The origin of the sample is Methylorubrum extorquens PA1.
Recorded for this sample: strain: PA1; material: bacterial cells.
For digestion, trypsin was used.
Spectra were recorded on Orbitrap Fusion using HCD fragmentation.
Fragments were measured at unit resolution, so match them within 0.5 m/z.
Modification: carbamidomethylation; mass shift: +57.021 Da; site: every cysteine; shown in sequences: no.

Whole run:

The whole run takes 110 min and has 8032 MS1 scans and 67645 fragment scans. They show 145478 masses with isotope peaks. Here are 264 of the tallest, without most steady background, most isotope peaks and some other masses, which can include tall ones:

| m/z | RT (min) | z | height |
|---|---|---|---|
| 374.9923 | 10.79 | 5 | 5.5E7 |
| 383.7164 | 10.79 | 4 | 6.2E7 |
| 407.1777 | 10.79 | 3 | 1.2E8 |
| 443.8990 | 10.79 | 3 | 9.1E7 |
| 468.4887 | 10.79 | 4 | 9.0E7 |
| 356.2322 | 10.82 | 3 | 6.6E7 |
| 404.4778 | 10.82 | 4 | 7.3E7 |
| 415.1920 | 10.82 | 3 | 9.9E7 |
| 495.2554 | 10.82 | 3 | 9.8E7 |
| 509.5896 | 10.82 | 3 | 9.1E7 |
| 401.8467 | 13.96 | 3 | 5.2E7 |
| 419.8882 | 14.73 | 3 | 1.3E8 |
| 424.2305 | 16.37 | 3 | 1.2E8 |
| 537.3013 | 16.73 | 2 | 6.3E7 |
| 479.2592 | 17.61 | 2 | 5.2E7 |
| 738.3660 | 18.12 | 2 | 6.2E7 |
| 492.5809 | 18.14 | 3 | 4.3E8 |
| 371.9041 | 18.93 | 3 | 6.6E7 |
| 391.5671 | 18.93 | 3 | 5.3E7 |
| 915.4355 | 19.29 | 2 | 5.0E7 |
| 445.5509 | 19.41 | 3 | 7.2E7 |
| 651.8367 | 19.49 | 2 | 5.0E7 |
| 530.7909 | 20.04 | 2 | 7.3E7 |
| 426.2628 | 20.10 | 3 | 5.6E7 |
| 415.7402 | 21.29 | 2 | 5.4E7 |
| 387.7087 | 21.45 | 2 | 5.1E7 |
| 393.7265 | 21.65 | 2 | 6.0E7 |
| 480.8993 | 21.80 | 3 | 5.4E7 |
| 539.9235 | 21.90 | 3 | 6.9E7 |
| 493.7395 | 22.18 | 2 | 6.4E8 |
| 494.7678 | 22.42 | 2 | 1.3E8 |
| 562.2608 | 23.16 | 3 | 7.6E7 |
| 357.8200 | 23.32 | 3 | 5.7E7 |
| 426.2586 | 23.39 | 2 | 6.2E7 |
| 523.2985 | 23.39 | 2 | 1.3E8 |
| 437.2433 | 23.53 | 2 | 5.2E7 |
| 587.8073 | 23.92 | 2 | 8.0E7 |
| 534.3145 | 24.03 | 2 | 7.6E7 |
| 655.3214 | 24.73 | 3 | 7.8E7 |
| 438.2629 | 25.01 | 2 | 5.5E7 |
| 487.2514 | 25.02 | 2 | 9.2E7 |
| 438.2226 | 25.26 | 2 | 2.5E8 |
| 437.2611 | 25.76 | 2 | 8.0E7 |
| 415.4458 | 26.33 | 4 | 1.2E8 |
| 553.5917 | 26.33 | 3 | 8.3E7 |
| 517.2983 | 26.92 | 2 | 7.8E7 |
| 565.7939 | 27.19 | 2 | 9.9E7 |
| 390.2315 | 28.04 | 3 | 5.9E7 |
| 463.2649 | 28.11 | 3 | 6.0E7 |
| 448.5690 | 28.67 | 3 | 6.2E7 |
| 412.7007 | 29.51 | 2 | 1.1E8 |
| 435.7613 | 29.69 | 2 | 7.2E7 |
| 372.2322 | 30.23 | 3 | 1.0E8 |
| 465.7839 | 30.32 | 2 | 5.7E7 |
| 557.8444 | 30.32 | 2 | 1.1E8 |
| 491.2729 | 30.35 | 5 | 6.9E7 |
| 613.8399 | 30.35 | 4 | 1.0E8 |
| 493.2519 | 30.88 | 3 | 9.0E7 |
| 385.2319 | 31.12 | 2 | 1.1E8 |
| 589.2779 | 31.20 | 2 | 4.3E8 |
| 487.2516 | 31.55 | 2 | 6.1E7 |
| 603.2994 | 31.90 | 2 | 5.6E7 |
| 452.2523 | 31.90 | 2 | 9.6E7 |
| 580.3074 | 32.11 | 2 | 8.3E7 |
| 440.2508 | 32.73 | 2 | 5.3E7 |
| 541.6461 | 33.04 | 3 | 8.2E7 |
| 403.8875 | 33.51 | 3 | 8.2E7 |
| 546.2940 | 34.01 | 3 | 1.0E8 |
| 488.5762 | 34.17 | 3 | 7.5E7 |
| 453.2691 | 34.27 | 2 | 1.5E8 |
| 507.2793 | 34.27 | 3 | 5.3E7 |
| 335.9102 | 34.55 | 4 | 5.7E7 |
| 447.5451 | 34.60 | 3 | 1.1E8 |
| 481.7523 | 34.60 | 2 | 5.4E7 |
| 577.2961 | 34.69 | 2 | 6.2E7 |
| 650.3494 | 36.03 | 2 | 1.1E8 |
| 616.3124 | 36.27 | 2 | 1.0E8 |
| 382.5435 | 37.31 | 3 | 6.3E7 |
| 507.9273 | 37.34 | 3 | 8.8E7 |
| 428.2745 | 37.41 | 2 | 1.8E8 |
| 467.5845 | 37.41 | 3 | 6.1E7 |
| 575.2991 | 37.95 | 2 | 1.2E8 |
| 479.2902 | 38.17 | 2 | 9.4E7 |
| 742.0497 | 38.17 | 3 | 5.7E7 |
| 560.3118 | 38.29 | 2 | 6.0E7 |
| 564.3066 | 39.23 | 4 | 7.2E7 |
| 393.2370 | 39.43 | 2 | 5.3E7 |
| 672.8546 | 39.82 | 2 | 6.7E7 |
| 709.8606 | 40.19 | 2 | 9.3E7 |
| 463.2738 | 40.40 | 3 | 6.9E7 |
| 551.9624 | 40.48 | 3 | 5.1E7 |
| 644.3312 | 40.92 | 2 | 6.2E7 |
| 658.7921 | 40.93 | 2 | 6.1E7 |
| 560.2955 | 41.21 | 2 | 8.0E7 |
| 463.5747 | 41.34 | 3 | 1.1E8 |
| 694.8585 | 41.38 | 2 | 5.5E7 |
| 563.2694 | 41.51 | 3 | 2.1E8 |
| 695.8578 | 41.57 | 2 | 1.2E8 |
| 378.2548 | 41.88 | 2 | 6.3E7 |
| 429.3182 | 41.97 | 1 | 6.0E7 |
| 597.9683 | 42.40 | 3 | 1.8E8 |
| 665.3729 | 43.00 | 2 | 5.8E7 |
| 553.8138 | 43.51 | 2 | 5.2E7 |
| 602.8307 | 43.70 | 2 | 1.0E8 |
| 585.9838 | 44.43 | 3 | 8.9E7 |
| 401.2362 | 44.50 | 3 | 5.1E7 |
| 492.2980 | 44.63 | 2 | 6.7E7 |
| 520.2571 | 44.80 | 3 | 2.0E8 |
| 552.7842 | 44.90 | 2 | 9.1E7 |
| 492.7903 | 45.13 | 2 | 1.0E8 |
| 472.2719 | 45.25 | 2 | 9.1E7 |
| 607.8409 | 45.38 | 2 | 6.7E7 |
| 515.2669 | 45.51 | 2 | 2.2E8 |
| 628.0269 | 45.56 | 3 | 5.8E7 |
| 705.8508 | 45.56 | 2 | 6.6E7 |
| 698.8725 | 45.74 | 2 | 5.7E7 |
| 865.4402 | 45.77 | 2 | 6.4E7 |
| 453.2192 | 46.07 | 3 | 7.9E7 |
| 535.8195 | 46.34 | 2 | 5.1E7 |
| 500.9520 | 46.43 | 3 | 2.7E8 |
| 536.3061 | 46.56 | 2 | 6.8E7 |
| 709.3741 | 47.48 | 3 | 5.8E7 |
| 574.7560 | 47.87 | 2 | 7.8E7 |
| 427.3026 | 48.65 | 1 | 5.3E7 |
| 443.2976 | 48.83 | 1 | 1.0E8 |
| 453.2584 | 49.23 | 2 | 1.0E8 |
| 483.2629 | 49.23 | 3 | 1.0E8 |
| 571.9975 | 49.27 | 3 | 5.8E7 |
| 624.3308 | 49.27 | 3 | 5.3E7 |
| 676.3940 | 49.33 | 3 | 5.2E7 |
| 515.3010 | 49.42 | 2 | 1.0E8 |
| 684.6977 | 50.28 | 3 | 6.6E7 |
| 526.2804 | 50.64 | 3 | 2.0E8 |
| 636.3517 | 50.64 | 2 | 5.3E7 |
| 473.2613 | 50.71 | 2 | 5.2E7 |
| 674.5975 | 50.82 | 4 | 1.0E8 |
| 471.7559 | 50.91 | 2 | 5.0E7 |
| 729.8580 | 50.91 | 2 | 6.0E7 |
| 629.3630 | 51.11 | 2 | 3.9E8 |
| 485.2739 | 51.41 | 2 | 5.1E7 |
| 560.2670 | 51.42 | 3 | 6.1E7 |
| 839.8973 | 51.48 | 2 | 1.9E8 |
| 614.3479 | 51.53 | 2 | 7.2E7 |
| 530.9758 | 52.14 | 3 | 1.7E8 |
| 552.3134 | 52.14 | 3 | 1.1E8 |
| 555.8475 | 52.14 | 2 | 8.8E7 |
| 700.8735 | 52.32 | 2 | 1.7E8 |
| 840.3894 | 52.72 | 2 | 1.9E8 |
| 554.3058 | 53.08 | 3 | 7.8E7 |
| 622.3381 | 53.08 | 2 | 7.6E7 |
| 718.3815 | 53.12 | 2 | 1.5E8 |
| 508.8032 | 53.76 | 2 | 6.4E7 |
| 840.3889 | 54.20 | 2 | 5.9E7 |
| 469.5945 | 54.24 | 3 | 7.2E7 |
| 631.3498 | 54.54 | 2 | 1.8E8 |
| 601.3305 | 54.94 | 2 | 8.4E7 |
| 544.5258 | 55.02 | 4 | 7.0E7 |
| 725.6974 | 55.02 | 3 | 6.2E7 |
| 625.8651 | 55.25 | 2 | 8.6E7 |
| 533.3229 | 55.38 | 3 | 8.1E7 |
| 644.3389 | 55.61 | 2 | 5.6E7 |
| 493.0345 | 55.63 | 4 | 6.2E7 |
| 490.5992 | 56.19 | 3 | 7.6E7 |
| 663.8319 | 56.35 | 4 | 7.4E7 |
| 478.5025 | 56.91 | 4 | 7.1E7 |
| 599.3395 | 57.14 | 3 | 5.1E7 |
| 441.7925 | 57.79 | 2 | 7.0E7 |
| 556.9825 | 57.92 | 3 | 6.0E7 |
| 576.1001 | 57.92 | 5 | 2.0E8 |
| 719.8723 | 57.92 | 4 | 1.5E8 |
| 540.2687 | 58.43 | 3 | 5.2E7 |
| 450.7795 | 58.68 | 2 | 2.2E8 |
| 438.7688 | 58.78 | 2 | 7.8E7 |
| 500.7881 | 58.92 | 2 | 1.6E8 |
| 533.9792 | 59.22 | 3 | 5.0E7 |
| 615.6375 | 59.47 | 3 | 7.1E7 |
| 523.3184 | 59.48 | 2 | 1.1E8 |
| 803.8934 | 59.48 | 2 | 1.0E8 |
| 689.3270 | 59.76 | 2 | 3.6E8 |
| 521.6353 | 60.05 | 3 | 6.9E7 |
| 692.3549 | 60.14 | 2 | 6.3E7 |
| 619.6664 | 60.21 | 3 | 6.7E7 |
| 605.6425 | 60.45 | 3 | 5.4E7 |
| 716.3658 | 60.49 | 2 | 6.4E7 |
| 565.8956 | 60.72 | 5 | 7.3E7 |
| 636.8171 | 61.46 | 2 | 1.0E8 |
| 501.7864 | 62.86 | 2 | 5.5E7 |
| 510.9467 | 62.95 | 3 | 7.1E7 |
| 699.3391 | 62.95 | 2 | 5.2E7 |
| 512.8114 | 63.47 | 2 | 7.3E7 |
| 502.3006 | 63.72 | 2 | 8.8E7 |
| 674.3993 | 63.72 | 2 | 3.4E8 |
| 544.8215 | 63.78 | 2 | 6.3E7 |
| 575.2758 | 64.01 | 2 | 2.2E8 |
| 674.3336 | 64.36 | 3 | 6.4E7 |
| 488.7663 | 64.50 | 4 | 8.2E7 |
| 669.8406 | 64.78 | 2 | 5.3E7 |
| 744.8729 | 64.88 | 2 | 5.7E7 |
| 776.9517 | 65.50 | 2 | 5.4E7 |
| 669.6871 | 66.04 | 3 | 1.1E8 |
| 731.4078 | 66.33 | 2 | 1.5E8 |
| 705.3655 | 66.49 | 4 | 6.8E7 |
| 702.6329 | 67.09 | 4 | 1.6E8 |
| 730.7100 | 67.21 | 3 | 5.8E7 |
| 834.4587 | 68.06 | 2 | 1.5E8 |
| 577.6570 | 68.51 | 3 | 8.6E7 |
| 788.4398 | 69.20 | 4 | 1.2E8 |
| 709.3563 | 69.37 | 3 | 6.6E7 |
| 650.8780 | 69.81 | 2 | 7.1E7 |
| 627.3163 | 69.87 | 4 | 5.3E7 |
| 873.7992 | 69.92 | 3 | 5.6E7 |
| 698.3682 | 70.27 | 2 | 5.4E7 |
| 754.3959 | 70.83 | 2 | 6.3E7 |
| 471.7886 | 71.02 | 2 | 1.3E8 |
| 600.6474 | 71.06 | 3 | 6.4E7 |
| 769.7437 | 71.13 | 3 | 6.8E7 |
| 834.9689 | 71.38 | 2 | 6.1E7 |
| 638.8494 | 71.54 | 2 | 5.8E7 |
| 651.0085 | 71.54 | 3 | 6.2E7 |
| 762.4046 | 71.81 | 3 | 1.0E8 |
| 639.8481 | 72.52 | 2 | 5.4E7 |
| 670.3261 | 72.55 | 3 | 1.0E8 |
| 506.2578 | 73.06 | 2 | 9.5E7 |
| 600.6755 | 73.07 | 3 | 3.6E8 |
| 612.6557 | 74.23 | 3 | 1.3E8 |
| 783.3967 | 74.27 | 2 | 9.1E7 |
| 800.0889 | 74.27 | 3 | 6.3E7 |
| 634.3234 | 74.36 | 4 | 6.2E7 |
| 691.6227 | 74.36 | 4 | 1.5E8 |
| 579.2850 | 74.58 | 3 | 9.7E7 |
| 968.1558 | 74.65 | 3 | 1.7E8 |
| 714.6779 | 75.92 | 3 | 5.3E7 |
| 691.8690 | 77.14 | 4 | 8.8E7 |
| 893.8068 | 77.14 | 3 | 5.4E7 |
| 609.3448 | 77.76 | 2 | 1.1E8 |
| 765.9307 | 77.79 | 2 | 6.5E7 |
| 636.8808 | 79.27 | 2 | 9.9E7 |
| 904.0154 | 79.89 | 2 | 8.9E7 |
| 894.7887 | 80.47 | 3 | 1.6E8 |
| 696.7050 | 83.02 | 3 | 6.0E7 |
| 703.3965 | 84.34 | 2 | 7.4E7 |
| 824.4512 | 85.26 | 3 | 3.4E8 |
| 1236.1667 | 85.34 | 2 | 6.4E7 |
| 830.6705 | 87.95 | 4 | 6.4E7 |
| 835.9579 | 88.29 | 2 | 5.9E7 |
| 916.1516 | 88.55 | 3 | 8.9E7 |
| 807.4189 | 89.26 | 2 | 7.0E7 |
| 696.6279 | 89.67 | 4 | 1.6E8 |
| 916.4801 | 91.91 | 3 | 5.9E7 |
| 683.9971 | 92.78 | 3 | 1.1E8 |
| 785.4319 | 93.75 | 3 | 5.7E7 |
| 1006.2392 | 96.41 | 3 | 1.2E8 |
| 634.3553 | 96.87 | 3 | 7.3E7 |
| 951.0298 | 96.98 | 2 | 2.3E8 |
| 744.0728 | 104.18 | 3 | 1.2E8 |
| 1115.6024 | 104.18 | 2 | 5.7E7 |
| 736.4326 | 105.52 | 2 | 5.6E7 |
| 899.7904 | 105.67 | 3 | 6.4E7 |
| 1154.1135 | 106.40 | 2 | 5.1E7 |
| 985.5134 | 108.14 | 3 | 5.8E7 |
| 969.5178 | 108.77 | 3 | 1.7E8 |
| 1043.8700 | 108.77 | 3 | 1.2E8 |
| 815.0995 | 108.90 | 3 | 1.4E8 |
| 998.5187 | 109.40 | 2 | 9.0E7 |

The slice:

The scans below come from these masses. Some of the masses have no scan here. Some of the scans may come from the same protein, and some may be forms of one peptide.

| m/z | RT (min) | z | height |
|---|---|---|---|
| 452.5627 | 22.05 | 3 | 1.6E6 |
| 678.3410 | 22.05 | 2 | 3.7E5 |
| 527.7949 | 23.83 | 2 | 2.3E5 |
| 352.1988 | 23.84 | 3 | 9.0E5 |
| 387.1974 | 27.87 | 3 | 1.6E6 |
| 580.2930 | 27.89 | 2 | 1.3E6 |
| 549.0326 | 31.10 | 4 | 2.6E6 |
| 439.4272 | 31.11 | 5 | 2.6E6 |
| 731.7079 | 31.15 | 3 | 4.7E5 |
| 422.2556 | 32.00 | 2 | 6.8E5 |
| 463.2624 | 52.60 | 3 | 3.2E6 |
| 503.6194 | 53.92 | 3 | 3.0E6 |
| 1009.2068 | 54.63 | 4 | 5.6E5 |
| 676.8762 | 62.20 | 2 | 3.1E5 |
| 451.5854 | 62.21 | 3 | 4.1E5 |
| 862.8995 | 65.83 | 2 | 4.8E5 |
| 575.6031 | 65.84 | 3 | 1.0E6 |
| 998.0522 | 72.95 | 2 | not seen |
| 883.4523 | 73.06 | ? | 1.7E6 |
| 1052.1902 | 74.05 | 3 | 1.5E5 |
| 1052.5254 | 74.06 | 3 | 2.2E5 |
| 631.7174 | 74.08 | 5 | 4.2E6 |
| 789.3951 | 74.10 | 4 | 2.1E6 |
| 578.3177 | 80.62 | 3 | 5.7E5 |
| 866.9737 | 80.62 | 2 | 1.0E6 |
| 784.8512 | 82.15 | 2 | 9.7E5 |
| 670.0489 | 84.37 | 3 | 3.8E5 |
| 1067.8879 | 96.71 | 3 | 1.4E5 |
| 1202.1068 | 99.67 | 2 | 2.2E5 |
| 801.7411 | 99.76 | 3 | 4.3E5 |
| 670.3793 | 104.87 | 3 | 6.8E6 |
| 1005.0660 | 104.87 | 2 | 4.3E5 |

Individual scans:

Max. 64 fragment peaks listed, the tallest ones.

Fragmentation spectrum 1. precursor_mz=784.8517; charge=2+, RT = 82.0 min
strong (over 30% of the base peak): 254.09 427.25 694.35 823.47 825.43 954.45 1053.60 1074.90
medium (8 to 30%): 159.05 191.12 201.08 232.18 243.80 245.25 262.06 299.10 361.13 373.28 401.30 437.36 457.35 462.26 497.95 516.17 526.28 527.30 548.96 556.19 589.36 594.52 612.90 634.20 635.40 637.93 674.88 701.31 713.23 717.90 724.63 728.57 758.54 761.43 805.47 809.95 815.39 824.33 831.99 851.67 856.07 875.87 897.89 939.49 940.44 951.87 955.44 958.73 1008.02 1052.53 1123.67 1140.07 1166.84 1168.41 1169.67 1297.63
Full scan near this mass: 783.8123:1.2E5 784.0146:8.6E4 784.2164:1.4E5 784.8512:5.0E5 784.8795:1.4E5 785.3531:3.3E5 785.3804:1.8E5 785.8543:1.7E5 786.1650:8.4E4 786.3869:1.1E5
ID: ASIEDVMETMTEGR
Estimated probability: 99%
Explained peaks:
m/z 159.05: b2
m/z 232.18: y2
m/z 254.09: b3-H2O
m/z 361.13: y3
m/z 373.28: a4
m/z 401.30: b4
m/z 462.26: y4
m/z 516.17: b5
m/z 694.35: y6
m/z 805.47: y7-H2O
m/z 823.47: y7
m/z 824.33: y7 M+1
m/z 954.45: y8
m/z 955.44: y8 M+1
m/z 1053.60: y9
m/z 1168.41: y10
m/z 1297.63: y11

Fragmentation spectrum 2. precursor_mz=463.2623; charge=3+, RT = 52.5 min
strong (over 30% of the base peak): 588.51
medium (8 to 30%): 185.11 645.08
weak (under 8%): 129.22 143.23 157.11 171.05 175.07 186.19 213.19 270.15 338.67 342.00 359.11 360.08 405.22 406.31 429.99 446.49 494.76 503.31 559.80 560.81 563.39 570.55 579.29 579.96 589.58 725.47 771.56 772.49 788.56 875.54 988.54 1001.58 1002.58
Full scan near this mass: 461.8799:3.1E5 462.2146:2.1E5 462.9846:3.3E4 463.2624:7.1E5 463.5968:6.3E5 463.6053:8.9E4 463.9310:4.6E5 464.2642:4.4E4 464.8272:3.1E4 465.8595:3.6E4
ID: VIGILSERDVMR
Estimated probability: 99%
Explained peaks:
m/z 175.07: y1
m/z 185.11: a2
m/z 213.19: b2
m/z 338.67: y5²⁺
m/z 405.22: y3
m/z 406.31: y3 M+1
m/z 559.80: y9²⁺
m/z 579.29: y10-H2O²⁺
m/z 588.51: y10²⁺
m/z 645.08: y11²⁺
m/z 988.54: y8-NH3

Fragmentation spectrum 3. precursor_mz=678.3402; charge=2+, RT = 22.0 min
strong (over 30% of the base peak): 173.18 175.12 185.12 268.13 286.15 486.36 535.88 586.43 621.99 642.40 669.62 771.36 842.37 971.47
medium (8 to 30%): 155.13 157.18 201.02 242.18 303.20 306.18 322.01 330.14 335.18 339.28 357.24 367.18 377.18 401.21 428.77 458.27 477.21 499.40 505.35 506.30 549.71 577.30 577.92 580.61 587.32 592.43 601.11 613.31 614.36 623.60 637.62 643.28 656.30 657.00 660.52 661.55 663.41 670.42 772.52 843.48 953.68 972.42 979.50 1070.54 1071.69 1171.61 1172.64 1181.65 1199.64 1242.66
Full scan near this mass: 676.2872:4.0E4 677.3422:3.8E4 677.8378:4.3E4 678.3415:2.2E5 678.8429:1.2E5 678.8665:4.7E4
ID: IATVEAEHQAMR
Estimated probability: 99%
Explained peaks:
m/z 157.18: a2
m/z 175.12: y1
m/z 185.12: b2
m/z 268.13: b3-H2O
m/z 286.15: b3
m/z 306.18: y2
m/z 357.24: a4
m/z 367.18: b4-H2O
m/z 377.18: y3
m/z 486.36: y8²⁺
m/z 505.35: y4
m/z 535.88: y9²⁺
m/z 586.43: y10²⁺
m/z 621.99: y11²⁺
m/z 642.40: y5
m/z 643.28: y5 M+1
m/z 669.62: parent-H2O²⁺
m/z 771.36: y6
m/z 772.52: y6 M+1
m/z 842.37: y7
m/z 843.48: y7 M+1
m/z 971.47: y8
m/z 972.42: y8 M+1
m/z 979.50: b9
m/z 1070.54: y9
m/z 1071.69: y9 M+1
m/z 1171.61: y10
m/z 1172.64: y10 M+1
m/z 1181.65: b11
m/z 1242.66: y11

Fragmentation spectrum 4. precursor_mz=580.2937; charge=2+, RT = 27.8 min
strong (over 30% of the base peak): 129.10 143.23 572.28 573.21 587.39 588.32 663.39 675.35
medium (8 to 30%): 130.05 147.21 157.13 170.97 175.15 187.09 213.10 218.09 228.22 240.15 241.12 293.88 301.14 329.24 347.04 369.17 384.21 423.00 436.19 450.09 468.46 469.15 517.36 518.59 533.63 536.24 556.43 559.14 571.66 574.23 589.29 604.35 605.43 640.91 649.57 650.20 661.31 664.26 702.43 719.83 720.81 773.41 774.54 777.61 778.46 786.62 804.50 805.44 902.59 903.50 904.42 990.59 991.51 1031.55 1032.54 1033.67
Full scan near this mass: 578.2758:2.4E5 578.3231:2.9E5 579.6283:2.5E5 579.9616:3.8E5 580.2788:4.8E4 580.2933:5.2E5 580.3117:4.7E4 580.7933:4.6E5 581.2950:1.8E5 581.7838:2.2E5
ID: KEEADPLAMR
Estimated probability: 99%
Explained peaks:
m/z 157.13: y1-H2O
m/z 175.15: y1
m/z 240.15: b2-H2O
m/z 369.17: b3-H2O
m/z 573.21: b5
m/z 574.23: b5 M+1
m/z 587.39: y5
m/z 588.32: y5 M+1
m/z 702.43: y6
m/z 773.41: y7
m/z 902.59: y8
m/z 903.50: y8 M+1
m/z 1031.55: y9

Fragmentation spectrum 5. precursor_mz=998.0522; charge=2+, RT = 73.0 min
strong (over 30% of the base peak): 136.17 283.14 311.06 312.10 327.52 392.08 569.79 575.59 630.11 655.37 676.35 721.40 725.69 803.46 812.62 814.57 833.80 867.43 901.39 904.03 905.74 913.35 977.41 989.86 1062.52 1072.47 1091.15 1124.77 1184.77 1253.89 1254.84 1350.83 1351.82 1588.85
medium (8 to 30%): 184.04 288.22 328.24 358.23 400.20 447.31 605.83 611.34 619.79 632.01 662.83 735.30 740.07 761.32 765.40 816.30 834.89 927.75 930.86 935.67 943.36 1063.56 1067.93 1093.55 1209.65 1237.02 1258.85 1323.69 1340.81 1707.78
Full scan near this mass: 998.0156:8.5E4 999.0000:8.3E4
ID: VMSEVVPAAIEKLPQDLR
Estimated probability: 90%
Explained peaks:
m/z 288.22: y2
m/z 447.31: b4
m/z 611.34: y5-NH3
m/z 676.35: y12²⁺
m/z 725.69: y13²⁺
m/z 1253.89: y11
m/z 1254.84: b12
m/z 1350.83: y12
m/z 1351.82: y12 M+1
m/z 1707.78: b16

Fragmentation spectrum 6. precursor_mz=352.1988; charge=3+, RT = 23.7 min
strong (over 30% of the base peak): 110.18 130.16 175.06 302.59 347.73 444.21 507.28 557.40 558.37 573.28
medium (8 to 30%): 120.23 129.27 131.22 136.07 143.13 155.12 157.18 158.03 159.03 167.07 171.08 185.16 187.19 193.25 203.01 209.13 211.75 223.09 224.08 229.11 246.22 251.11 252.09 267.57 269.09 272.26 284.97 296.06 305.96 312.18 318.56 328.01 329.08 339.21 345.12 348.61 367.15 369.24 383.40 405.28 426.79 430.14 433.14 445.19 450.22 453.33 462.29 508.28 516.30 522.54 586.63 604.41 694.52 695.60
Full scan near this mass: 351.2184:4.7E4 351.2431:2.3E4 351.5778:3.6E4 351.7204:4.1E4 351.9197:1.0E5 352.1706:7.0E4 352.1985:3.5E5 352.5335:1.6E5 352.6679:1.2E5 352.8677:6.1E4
ID: MASAHLVVAR
Estimated probability: 99%
Explained peaks:
m/z 110.18: imm H
m/z 175.06: y1
m/z 203.01: b2
m/z 246.22: y2
m/z 345.12: y3
m/z 347.73: y6²⁺
m/z 383.40: y7²⁺
m/z 405.28: b8²⁺
m/z 426.79: y8²⁺
m/z 444.21: y4
m/z 445.19: y4 M+1
m/z 462.29: y9²⁺
m/z 557.40: y5
m/z 558.37: y5 M+1
m/z 694.52: y6
m/z 695.60: y6 M+1

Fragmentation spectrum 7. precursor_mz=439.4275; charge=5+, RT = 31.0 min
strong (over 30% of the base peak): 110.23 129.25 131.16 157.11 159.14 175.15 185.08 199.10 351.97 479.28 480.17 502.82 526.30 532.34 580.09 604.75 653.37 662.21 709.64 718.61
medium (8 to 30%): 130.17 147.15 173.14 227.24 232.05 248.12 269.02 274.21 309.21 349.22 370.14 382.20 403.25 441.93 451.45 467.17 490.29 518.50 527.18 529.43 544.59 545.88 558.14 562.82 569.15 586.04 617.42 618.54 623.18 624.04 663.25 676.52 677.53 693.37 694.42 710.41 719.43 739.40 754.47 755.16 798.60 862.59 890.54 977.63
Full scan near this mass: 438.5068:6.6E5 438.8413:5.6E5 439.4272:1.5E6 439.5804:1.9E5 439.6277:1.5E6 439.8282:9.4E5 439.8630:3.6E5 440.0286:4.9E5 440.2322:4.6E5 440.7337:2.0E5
ID: ALASEGASALDRPISHHMTTK
Estimated probability: 99%
Explained peaks:
m/z 110.23: imm H
m/z 147.15: y1
m/z 157.11: a2
m/z 175.15: y3²⁺
m/z 185.08: b2
m/z 248.12: y2
m/z 309.21: y5²⁺
m/z 349.22: y3
m/z 441.93: y11³⁺
m/z 479.28: y12³⁺
m/z 529.43: b6
m/z 532.34: y14³⁺
m/z 562.82: b12-H2O²⁺
m/z 604.75: y10²⁺
m/z 617.42: y5
m/z 662.21: y11²⁺
m/z 718.61: y12²⁺
m/z 754.47: y6

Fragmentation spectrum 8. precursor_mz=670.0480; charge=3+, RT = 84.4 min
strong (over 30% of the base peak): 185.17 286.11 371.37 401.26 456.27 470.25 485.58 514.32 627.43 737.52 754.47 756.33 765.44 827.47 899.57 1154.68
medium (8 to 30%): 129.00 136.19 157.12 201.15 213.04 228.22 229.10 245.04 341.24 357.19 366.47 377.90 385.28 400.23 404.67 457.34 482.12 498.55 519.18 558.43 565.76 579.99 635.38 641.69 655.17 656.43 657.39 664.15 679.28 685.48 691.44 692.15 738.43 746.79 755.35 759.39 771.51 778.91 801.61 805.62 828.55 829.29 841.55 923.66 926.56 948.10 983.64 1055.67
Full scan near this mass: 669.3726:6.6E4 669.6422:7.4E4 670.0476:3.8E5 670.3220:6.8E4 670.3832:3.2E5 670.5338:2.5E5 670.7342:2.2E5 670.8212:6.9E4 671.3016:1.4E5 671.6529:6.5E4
ID: IGDIVEVKVEVAELIPER
Estimated probability: 99%
Explained peaks:
m/z 157.12: y1-H2O
m/z 201.15: y3²⁺
m/z 286.11: b3
m/z 401.26: y3
m/z 514.32: y4
m/z 627.43: y5
m/z 664.15: parent-H2O³⁺
m/z 691.44: y12²⁺ or b13²⁺
m/z 756.33: y6 or y13²⁺
m/z 805.62: y14²⁺
m/z 827.47: y7
m/z 828.55: y7 M+1
m/z 926.56: y8
m/z 948.10: y17²⁺
m/z 1055.67: y9
m/z 1154.68: y10

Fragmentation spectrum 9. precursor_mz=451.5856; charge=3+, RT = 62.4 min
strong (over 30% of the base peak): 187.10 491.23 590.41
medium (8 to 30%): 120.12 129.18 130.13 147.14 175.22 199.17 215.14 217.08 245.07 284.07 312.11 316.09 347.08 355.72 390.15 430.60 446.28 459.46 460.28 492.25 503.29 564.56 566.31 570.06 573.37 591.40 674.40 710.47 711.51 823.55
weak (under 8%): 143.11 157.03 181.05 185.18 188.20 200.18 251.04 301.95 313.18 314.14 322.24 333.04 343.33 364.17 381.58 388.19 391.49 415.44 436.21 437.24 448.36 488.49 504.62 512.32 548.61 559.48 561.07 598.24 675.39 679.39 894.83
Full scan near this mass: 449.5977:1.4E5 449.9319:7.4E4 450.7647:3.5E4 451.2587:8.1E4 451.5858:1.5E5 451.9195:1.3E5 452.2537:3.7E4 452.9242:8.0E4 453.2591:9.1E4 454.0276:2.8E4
ID: TIDEAIHLLAEK
Estimated probability: 99%
Explained peaks:
m/z 129.18: y1-H2O
m/z 147.14: y1
m/z 187.10: a2
m/z 215.14: b2
m/z 312.11: b3-H2O
m/z 322.24: b6²⁺
m/z 355.72: y6²⁺
m/z 460.28: y4
m/z 570.06: y10²⁺
m/z 573.37: y5
m/z 710.47: y6
m/z 711.51: y6 M+1
m/z 823.55: y7

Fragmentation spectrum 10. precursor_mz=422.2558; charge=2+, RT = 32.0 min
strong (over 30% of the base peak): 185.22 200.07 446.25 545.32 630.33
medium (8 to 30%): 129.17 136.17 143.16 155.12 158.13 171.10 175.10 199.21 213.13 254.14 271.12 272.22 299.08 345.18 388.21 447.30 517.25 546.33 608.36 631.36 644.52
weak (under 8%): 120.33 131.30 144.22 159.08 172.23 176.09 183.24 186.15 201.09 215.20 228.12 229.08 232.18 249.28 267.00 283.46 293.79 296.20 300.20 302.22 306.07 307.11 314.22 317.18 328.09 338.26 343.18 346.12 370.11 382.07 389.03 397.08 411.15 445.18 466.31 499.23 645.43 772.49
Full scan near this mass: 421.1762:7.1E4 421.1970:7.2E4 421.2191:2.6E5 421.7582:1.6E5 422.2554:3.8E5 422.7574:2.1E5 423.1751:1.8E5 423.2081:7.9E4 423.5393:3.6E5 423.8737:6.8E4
ID: AGAVVTLGR
Estimated probability: 99%
Explained peaks:
m/z 129.17: b2
m/z 158.13: y1-NH3
m/z 175.10: y1
m/z 200.07: b3
m/z 232.18: y2
m/z 271.12: a4
m/z 299.08: b4
m/z 345.18: y3
m/z 446.25: y4
m/z 447.30: y4 M+1
m/z 499.23: b6
m/z 545.32: y5
m/z 546.33: y5 M+1
m/z 644.52: y6
m/z 645.43: y6 M+1
m/z 772.49: y8

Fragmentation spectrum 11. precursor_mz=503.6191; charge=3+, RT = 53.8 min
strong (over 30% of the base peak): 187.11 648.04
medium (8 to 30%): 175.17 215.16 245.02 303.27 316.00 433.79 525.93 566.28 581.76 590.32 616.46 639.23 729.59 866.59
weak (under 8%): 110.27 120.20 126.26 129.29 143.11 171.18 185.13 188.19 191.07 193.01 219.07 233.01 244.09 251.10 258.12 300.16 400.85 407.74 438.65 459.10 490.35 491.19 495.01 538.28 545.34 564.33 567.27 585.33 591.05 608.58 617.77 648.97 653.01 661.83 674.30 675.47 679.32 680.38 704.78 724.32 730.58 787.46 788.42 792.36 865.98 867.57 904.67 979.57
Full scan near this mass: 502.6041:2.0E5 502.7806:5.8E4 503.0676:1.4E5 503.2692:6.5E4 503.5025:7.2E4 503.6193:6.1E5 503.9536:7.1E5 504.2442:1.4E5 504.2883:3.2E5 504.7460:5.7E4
Relative to scan 9, this peptide measures about 156.10 Da heavier. The peaks in common include scan 9's b2. Moved by the same mass, divided by the ion's charge: that scan's y1 to 303.27 (y2 here), y4 to 616.46 (y5 here), y5 to 729.59 (y6 here), y6 to 866.59 (y7 here), y6²⁺ to 433.79 (y7²⁺ here).
ID: TIDEAIHLLAEKR
Estimated probability: 99%
Explained peaks:
m/z 110.27: imm H
m/z 175.17: y1
m/z 187.11: a2
m/z 215.16: b2
m/z 303.27: y2
m/z 433.79: y7²⁺
m/z 490.35: y8²⁺
m/z 525.93: y9²⁺
m/z 590.32: y10²⁺
m/z 616.46: y5
m/z 648.04: y11²⁺
m/z 729.59: y6
m/z 730.58: y6 M+1
m/z 866.59: y7
m/z 867.57: y7 M+1
m/z 979.57: y8

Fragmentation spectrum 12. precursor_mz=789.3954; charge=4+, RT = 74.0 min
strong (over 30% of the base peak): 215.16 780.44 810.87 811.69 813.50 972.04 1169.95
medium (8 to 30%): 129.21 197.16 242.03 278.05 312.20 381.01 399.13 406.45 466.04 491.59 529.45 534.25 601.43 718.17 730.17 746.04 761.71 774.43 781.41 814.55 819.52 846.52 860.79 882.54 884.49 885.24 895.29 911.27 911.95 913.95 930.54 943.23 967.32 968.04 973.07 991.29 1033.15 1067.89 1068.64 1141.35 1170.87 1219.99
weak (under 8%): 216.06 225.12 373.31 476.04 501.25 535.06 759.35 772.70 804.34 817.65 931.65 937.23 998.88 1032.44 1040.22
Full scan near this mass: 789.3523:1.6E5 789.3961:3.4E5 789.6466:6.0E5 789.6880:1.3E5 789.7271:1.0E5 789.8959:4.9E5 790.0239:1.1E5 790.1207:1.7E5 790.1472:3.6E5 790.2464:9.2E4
ID: EISSSDVVGFAEITGDRNPIHLSEHFAAR
Estimated probability: 99%
Explained peaks:
m/z 215.16: a2
m/z 225.12: b2-H2O
m/z 312.20: b3-H2O
m/z 399.13: b4-H2O
m/z 466.04: y8²⁺
m/z 534.25: y9²⁺
m/z 601.43: y5
m/z 718.17: b7 or b14²⁺
m/z 730.17: y6
m/z 780.44: y21³⁺ or b22³⁺
m/z 804.34: b16²⁺
m/z 813.50: y22³⁺
m/z 860.79: y15²⁺
m/z 882.54: b17²⁺
m/z 911.27: y16²⁺
m/z 930.54: y8
m/z 931.65: y8 M+1
m/z 967.32: y17²⁺
m/z 1032.44: y18²⁺
m/z 1067.89: y19²⁺
m/z 1141.35: y20²⁺
m/z 1169.95: y21²⁺ or b22²⁺

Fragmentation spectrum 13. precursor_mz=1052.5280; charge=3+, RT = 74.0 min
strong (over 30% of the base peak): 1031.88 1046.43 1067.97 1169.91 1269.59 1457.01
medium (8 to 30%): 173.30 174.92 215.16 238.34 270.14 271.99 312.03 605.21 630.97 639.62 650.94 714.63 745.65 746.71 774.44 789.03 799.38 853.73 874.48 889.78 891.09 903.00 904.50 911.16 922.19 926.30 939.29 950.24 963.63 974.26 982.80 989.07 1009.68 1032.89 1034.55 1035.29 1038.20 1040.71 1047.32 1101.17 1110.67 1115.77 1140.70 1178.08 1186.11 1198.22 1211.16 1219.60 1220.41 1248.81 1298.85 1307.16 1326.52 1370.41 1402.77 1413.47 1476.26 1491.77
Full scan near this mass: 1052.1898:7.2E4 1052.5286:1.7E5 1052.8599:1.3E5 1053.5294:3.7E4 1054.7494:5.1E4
ID: EISSSDVVGFAEITGDRNPIHLSEHFAAR isolated at M+1
Estimated probability: 60%
Other possibilities: none of these, 40%
Explained peaks:
m/z 174.92: y1
m/z 215.16: a2
m/z 799.38: b8-H2O or y7-H2O
m/z 874.48: b9
m/z 911.16: y16²⁺
m/z 1031.88: y18²⁺
m/z 1046.43: parent-H2O³⁺
m/z 1067.97: y19²⁺
m/z 1169.91: y21²⁺ or b22²⁺
m/z 1219.60: y22²⁺
m/z 1326.52: y24²⁺
m/z 1413.47: y26²⁺
m/z 1457.01: y27²⁺

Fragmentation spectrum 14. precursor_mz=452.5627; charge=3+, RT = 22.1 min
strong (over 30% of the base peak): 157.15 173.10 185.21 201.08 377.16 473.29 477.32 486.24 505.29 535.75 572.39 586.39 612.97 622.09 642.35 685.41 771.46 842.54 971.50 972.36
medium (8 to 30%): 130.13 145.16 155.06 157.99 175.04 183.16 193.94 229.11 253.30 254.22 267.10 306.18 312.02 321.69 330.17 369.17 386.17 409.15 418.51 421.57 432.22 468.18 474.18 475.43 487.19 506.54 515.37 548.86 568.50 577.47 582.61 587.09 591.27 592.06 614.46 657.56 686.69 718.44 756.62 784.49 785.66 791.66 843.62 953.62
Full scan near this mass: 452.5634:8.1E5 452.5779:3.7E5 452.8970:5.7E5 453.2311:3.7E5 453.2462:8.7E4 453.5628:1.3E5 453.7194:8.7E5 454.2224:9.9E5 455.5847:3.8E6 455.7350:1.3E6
The same neutral mass as scan 3, at another charge and at about the same time. Shared peaks include scan 3's y5, y6, y7, y8, y8²⁺, y9²⁺, y10²⁺ and y11²⁺.
ID: IATVEAEHQAMR
Estimated probability: 99%
Explained peaks:
m/z 157.15: a2 or y1-H2O
m/z 175.04: y1
m/z 185.21: b2
m/z 253.30: y4²⁺
m/z 306.18: y2
m/z 321.69: y5²⁺
m/z 377.16: y3
m/z 386.17: y6²⁺
m/z 486.24: y8²⁺
m/z 505.29: y4
m/z 535.75: y9²⁺
m/z 577.47: y10-H2O²⁺
m/z 586.39: y10²⁺
m/z 591.27: b11²⁺
m/z 622.09: y11²⁺
m/z 642.35: y5
m/z 771.46: y6
m/z 842.54: y7
m/z 843.62: y7 M+1
m/z 971.50: y8
m/z 972.36: y8 M+1

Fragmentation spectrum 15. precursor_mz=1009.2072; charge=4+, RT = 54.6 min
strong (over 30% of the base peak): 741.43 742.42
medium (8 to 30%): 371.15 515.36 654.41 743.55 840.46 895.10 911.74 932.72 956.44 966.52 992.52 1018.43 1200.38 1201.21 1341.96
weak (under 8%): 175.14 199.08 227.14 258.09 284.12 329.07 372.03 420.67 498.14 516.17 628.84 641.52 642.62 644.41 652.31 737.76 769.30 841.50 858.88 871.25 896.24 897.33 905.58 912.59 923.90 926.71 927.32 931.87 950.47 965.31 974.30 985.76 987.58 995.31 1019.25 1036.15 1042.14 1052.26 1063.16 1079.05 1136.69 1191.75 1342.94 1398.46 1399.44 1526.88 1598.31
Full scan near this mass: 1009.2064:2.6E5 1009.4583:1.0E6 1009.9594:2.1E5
ID: SHDPSQEDPSQEGPSQGLQHEQPDALAADAAVPEPGADR
Estimated probability: 90%
Explained peaks:
m/z 175.14: y1
m/z 371.15: y7²⁺
m/z 515.36: y5
m/z 516.17: y5 M+1
m/z 644.41: y6
m/z 652.31: b6
m/z 741.43: y7
m/z 742.42: y7 M+1
m/z 840.46: y8
m/z 841.50: y8 M+1
m/z 895.10: b25³⁺
m/z 932.72: b26³⁺
m/z 956.44: b27³⁺
m/z 1018.43: b29³⁺
m/z 1341.96: b25²⁺
m/z 1526.88: b29²⁺

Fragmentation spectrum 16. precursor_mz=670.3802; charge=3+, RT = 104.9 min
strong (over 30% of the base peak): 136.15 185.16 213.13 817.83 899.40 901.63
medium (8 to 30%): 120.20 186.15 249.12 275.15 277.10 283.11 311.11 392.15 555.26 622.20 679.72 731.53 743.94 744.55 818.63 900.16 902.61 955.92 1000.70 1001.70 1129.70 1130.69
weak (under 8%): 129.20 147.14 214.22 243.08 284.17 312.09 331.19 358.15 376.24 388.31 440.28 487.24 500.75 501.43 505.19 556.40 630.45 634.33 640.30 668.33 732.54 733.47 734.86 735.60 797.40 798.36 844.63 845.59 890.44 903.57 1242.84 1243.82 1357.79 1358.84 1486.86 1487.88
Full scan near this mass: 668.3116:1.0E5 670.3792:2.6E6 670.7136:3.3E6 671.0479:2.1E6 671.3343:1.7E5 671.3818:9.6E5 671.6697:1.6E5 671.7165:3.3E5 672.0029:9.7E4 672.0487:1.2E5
ID: VLYFEDLEVGLTEILKK
Estimated probability: 99%
Explained peaks:
m/z 120.20: imm F
m/z 129.20: y1-H2O
m/z 136.15: imm Y
m/z 147.14: y1
m/z 185.16: a2
m/z 213.13: b2
m/z 275.15: y2
m/z 376.24: b3
m/z 388.31: y3
m/z 500.75: y9²⁺
m/z 501.43: y4
m/z 555.26: b9²⁺
m/z 622.20: y11²⁺
m/z 630.45: y5
m/z 634.33: b5-H2O
m/z 679.72: y12²⁺
m/z 731.53: y6
m/z 732.54: y6 M+1
m/z 743.94: y13²⁺
m/z 817.83: y14²⁺
m/z 844.63: y7
m/z 845.59: y7 M+1
m/z 899.40: y15²⁺
m/z 901.63: y8
m/z 902.61: y8 M+1
m/z 955.92: y16²⁺
m/z 1000.70: y9
m/z 1001.70: y9 M+1
m/z 1129.70: y10
m/z 1130.69: y10 M+1
m/z 1242.84: y11
m/z 1243.82: y11 M+1
m/z 1357.79: y12
m/z 1486.86: y13
m/z 1487.88: y13 M+1

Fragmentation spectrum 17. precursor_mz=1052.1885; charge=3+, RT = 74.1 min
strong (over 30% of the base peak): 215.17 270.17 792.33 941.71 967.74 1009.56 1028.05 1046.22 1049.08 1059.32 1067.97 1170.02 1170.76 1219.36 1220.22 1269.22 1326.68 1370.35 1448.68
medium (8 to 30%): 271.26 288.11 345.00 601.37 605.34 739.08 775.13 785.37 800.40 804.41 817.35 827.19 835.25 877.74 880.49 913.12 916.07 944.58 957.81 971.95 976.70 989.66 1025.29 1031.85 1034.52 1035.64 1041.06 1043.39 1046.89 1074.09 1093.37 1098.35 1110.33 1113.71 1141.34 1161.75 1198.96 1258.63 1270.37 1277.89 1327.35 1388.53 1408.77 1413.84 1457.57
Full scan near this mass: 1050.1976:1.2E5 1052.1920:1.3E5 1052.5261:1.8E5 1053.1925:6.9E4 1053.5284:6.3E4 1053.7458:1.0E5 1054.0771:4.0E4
The same neutral mass as scan 12, in a different charge state and at about the same time. Recurring here: that scan's b16²⁺, y5, y17²⁺, y19²⁺ and y20²⁺.
ID: EISSSDVVGFAEITGDRNPIHLSEHFAAR
Estimated probability: 90%
Explained peaks:
m/z 215.17: a2
m/z 601.37: y5
m/z 800.40: y7-NH3 or b8-NH3
m/z 804.41: b16²⁺
m/z 817.35: y7 or b8
m/z 967.74: y17²⁺
m/z 1009.56: y28³⁺
m/z 1031.85: y18²⁺
m/z 1046.22: parent-H2O³⁺
m/z 1067.97: y19²⁺
m/z 1141.34: y20²⁺
m/z 1170.02: y21²⁺ or b22²⁺
m/z 1219.36: y22²⁺
m/z 1277.89: b24²⁺ or y11

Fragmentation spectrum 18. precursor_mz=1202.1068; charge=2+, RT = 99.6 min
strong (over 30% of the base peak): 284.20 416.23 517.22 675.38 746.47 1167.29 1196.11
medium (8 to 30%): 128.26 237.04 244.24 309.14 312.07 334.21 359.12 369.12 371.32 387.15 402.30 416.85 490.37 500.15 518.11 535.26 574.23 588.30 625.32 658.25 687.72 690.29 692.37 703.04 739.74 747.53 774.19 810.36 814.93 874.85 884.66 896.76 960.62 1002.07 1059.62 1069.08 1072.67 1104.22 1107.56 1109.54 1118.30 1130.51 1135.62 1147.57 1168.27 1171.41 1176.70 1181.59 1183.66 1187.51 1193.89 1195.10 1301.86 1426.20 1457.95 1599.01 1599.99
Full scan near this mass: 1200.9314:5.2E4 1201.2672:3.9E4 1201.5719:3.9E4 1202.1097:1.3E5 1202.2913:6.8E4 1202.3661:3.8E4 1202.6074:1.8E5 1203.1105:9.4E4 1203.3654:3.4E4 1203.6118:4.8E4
ID: VDSIAGDFPAEEIVTIASATPSGR
Estimated probability: 90%
Explained peaks:
m/z 284.20: b3-H2O
m/z 387.15: a4
m/z 416.23: y4
m/z 517.22: y5
m/z 518.11: y5 M+1
m/z 588.30: y6
m/z 658.25: b7
m/z 675.38: y7
m/z 746.47: y8
m/z 747.53: y8 M+1
m/z 960.62: y10
m/z 1059.62: y11
m/z 1301.86: y13

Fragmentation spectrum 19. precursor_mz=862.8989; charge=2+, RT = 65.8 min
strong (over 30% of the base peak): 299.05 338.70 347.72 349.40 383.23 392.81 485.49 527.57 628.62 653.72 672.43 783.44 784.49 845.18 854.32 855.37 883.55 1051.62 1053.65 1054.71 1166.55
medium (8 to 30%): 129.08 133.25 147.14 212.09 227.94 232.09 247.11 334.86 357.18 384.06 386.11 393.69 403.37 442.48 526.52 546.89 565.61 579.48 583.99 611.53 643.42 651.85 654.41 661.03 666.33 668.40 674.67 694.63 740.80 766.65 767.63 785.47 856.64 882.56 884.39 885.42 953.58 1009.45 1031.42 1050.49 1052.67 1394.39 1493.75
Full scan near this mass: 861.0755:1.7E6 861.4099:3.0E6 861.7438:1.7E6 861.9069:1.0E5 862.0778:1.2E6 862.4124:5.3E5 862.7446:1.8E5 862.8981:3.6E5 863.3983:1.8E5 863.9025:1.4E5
Relative to scan 1, this peptide measures about 156.09 Da heavier. Shared peaks include that scan's y2 and y9. Shifted by that mass: that scan's b5 to 672.43 (b6 here).
ID: RASIEDVMETMTEGR
Estimated probability: 90%
Explained peaks:
m/z 129.08: a1
m/z 227.94: b2
m/z 232.09: y2
m/z 403.37: y7-H2O²⁺
m/z 527.57: y9²⁺
m/z 654.41: b6-H2O
m/z 672.43: b6
m/z 854.32: parent-H2O²⁺
m/z 885.42: b8-NH3
m/z 1031.42: b9
m/z 1053.65: y9
m/z 1054.71: y9 M+1
m/z 1493.75: b13

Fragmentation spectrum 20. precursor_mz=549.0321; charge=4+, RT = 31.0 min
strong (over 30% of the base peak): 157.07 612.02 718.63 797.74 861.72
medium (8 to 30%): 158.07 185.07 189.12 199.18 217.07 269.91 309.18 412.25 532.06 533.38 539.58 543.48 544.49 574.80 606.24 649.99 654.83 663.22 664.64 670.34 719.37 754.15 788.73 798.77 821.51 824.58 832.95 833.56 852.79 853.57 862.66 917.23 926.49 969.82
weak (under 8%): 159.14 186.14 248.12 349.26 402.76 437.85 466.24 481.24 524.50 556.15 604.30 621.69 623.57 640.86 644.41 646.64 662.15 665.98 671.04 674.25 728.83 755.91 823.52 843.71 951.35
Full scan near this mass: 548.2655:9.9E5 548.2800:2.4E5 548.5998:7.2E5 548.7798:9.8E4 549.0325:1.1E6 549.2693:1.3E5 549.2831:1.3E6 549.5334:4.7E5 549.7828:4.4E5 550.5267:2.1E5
Same neutral mass as scan 7, at another charge and at about the same time. Shared peaks include that scan's b2, y2, y3, y5²⁺, y10²⁺, y11²⁺, y12²⁺ and y14³⁺.
ID: ALASEGASALDRPISHHMTTK
Estimated probability: 99%
Explained peaks:
m/z 157.07: a2
m/z 185.07: b2
m/z 248.12: y2
m/z 309.18: y5²⁺
m/z 349.26: y3
m/z 532.06: y14³⁺
m/z 574.80: y16³⁺
m/z 604.30: y10²⁺
m/z 662.15: y11²⁺
m/z 718.63: y12²⁺
m/z 754.15: y13²⁺ or y6
m/z 797.74: y14²⁺
m/z 823.52: y7-H2O
m/z 832.95: y15²⁺
m/z 861.72: y16²⁺
m/z 969.82: y18²⁺

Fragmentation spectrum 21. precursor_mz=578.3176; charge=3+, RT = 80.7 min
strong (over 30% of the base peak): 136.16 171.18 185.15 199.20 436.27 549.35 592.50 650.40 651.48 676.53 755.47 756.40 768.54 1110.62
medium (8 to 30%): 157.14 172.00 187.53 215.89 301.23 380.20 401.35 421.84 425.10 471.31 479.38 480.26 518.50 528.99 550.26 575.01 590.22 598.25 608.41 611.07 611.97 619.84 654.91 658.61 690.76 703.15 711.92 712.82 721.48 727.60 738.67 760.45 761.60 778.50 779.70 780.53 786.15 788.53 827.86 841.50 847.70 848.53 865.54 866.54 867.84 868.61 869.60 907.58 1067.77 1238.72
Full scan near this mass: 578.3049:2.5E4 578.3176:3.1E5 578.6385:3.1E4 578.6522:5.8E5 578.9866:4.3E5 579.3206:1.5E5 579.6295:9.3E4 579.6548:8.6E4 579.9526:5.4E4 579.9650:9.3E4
ID: LPGPGAVYISQTLNFR
Estimated probability: 99%
Explained peaks:
m/z 136.16: imm Y
m/z 157.14: y1-H2O
m/z 436.27: y3
m/z 549.35: y4
m/z 550.26: y4 M+1
m/z 592.50: b7 or b12²⁺
m/z 650.40: y5
m/z 651.48: y5 M+1
m/z 755.47: b8
m/z 756.40: b8 M+1
m/z 760.45: y6-H2O
m/z 778.50: y6
m/z 865.54: y7

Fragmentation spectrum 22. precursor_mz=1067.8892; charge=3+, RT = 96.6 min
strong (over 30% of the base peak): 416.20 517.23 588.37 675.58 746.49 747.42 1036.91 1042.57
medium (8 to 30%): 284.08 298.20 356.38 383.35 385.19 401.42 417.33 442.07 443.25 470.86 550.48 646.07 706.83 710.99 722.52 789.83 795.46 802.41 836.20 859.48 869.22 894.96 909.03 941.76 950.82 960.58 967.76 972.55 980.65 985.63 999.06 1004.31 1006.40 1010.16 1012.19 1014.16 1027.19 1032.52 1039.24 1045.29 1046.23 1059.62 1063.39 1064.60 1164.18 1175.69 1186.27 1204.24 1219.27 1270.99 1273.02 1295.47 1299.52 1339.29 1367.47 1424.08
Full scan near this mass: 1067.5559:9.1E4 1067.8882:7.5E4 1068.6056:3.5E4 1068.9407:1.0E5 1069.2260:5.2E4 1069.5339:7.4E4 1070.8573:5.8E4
ID: VALATDARVDSIAGDFPAEEIVTIASATPSGR isolated at M+1
Estimated probability: 90%
Explained peaks:
m/z 284.08: b3
m/z 416.20: y4
m/z 417.33: y4 M+1
m/z 517.23: y5
m/z 550.48: b11²⁺
m/z 588.37: y6
m/z 675.58: y7
m/z 746.49: y8
m/z 747.42: y8 M+1
m/z 859.48: y9
m/z 950.82: b19²⁺ or y19-H2O²⁺
m/z 960.58: y10
m/z 1042.57: y11-NH3 or y21-H2O²⁺
m/z 1059.62: y11
m/z 1219.27: b24-H2O²⁺
m/z 1424.08: y28²⁺

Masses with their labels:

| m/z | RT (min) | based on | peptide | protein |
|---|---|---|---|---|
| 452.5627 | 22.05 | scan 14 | IATVEAEHQAMR | CBS domain-containing protein (A0AAX3WL81) |
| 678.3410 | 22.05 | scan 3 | IATVEAEHQAMR | CBS domain-containing protein (A0AAX3WL81) |
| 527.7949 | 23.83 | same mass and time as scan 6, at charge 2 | MASAHLVVAR | murG |
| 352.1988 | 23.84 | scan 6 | MASAHLVVAR | murG |
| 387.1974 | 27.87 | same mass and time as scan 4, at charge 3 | KEEADPLAMR | croR |
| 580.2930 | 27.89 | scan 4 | KEEADPLAMR | croR |
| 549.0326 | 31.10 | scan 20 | ALASEGASALDRPISHHMTTK | CBS domain-containing protein (A0AAX3WL81) |
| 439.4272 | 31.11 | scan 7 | ALASEGASALDRPISHHMTTK | CBS domain-containing protein (A0AAX3WL81) |
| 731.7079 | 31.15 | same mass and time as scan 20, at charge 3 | ALASEGASALDRPISHHMTTK | CBS domain-containing protein (A0AAX3WL81) |
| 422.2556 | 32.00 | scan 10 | AGAVVTLGR | murG |
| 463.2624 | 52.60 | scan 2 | VIGILSERDVMR | CBS domain-containing protein (A0AAX3WL81) |
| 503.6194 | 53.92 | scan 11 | TIDEAIHLLAEKR | CBS domain-containing protein (A0AAX3WL81) |
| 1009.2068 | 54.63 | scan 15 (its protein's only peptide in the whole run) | SHDPSQEDPSQEGPSQGLQHEQPDALAADAAVPEPGADR | Penicillin-binding protein (A0A1S1P0Q0) (rests on one peptide) |
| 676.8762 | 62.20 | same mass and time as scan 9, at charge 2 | TIDEAIHLLAEK | CBS domain-containing protein (A0AAX3WL81) |
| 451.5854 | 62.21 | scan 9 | TIDEAIHLLAEK | CBS domain-containing protein (A0AAX3WL81) |
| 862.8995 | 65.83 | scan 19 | RASIEDVMETMTEGR | CBS domain-containing protein (A0AAX3WL81) |
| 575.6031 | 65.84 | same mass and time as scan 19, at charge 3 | RASIEDVMETMTEGR | CBS domain-containing protein (A0AAX3WL81) |
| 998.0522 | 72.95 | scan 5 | VMSEVVPAAIEKLPQDLR | murG |
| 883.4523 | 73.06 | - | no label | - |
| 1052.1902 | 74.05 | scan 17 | EISSSDVVGFAEITGDRNPIHLSEHFAAR | croR |
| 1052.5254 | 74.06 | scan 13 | EISSSDVVGFAEITGDRNPIHLSEHFAAR isolated at M+1 (uncertain) | croR, if the peptide is right |
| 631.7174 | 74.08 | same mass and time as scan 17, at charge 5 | EISSSDVVGFAEITGDRNPIHLSEHFAAR | croR |
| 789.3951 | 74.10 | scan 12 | EISSSDVVGFAEITGDRNPIHLSEHFAAR | croR |
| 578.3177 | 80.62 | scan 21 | LPGPGAVYISQTLNFR | croR |
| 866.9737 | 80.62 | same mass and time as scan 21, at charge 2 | LPGPGAVYISQTLNFR | croR |
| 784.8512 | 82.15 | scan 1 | ASIEDVMETMTEGR | CBS domain-containing protein (A0AAX3WL81) |
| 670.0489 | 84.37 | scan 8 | IGDIVEVKVEVAELIPER | croR |
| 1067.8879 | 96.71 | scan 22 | VALATDARVDSIAGDFPAEEIVTIASATPSGR isolated at M+1 | murG |
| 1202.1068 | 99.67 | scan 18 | VDSIAGDFPAEEIVTIASATPSGR | murG |
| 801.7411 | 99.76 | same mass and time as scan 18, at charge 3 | VDSIAGDFPAEEIVTIASATPSGR | murG |
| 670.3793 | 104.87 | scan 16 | VLYFEDLEVGLTEILKK | croR |
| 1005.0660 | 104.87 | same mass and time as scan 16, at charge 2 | VLYFEDLEVGLTEILKK | croR |

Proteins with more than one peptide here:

- Scans 1, 2, 3, 7, 9, 11, 14, 19 and 20: 7 peptides of CBS domain-containing protein (KEC54_12770, A0AAX3WL81, Methylorubrum extorquens). These scans cover residues 22-34, 47-79, 86-100 and 126-137 of its 143 residues.
- Scans 4, 8, 12, 16, 17 and 21: 5 peptides of 3-hydroxybutyryl-CoA dehydratase (croR, A0A1S1NVD2, Methylorubrum extorquens). These scans cover residues 7-52, 77-92, 97-114 and 142-151 of its 157 residues. Scan 13 may belong here too.
- Scans 5, 6, 10, 18 and 22: 5 peptides of UDP-N-acetylglucosamine--N-acetylmuramyl-(pentapeptide) pyrophosphoryl-undecaprenol N-acetylglucosamine transferase (murG, A9VWV3, Methylorubrum extorquens). These scans cover residues 36-67, 73-81, 202-219 and 261-270 of its 369 residues.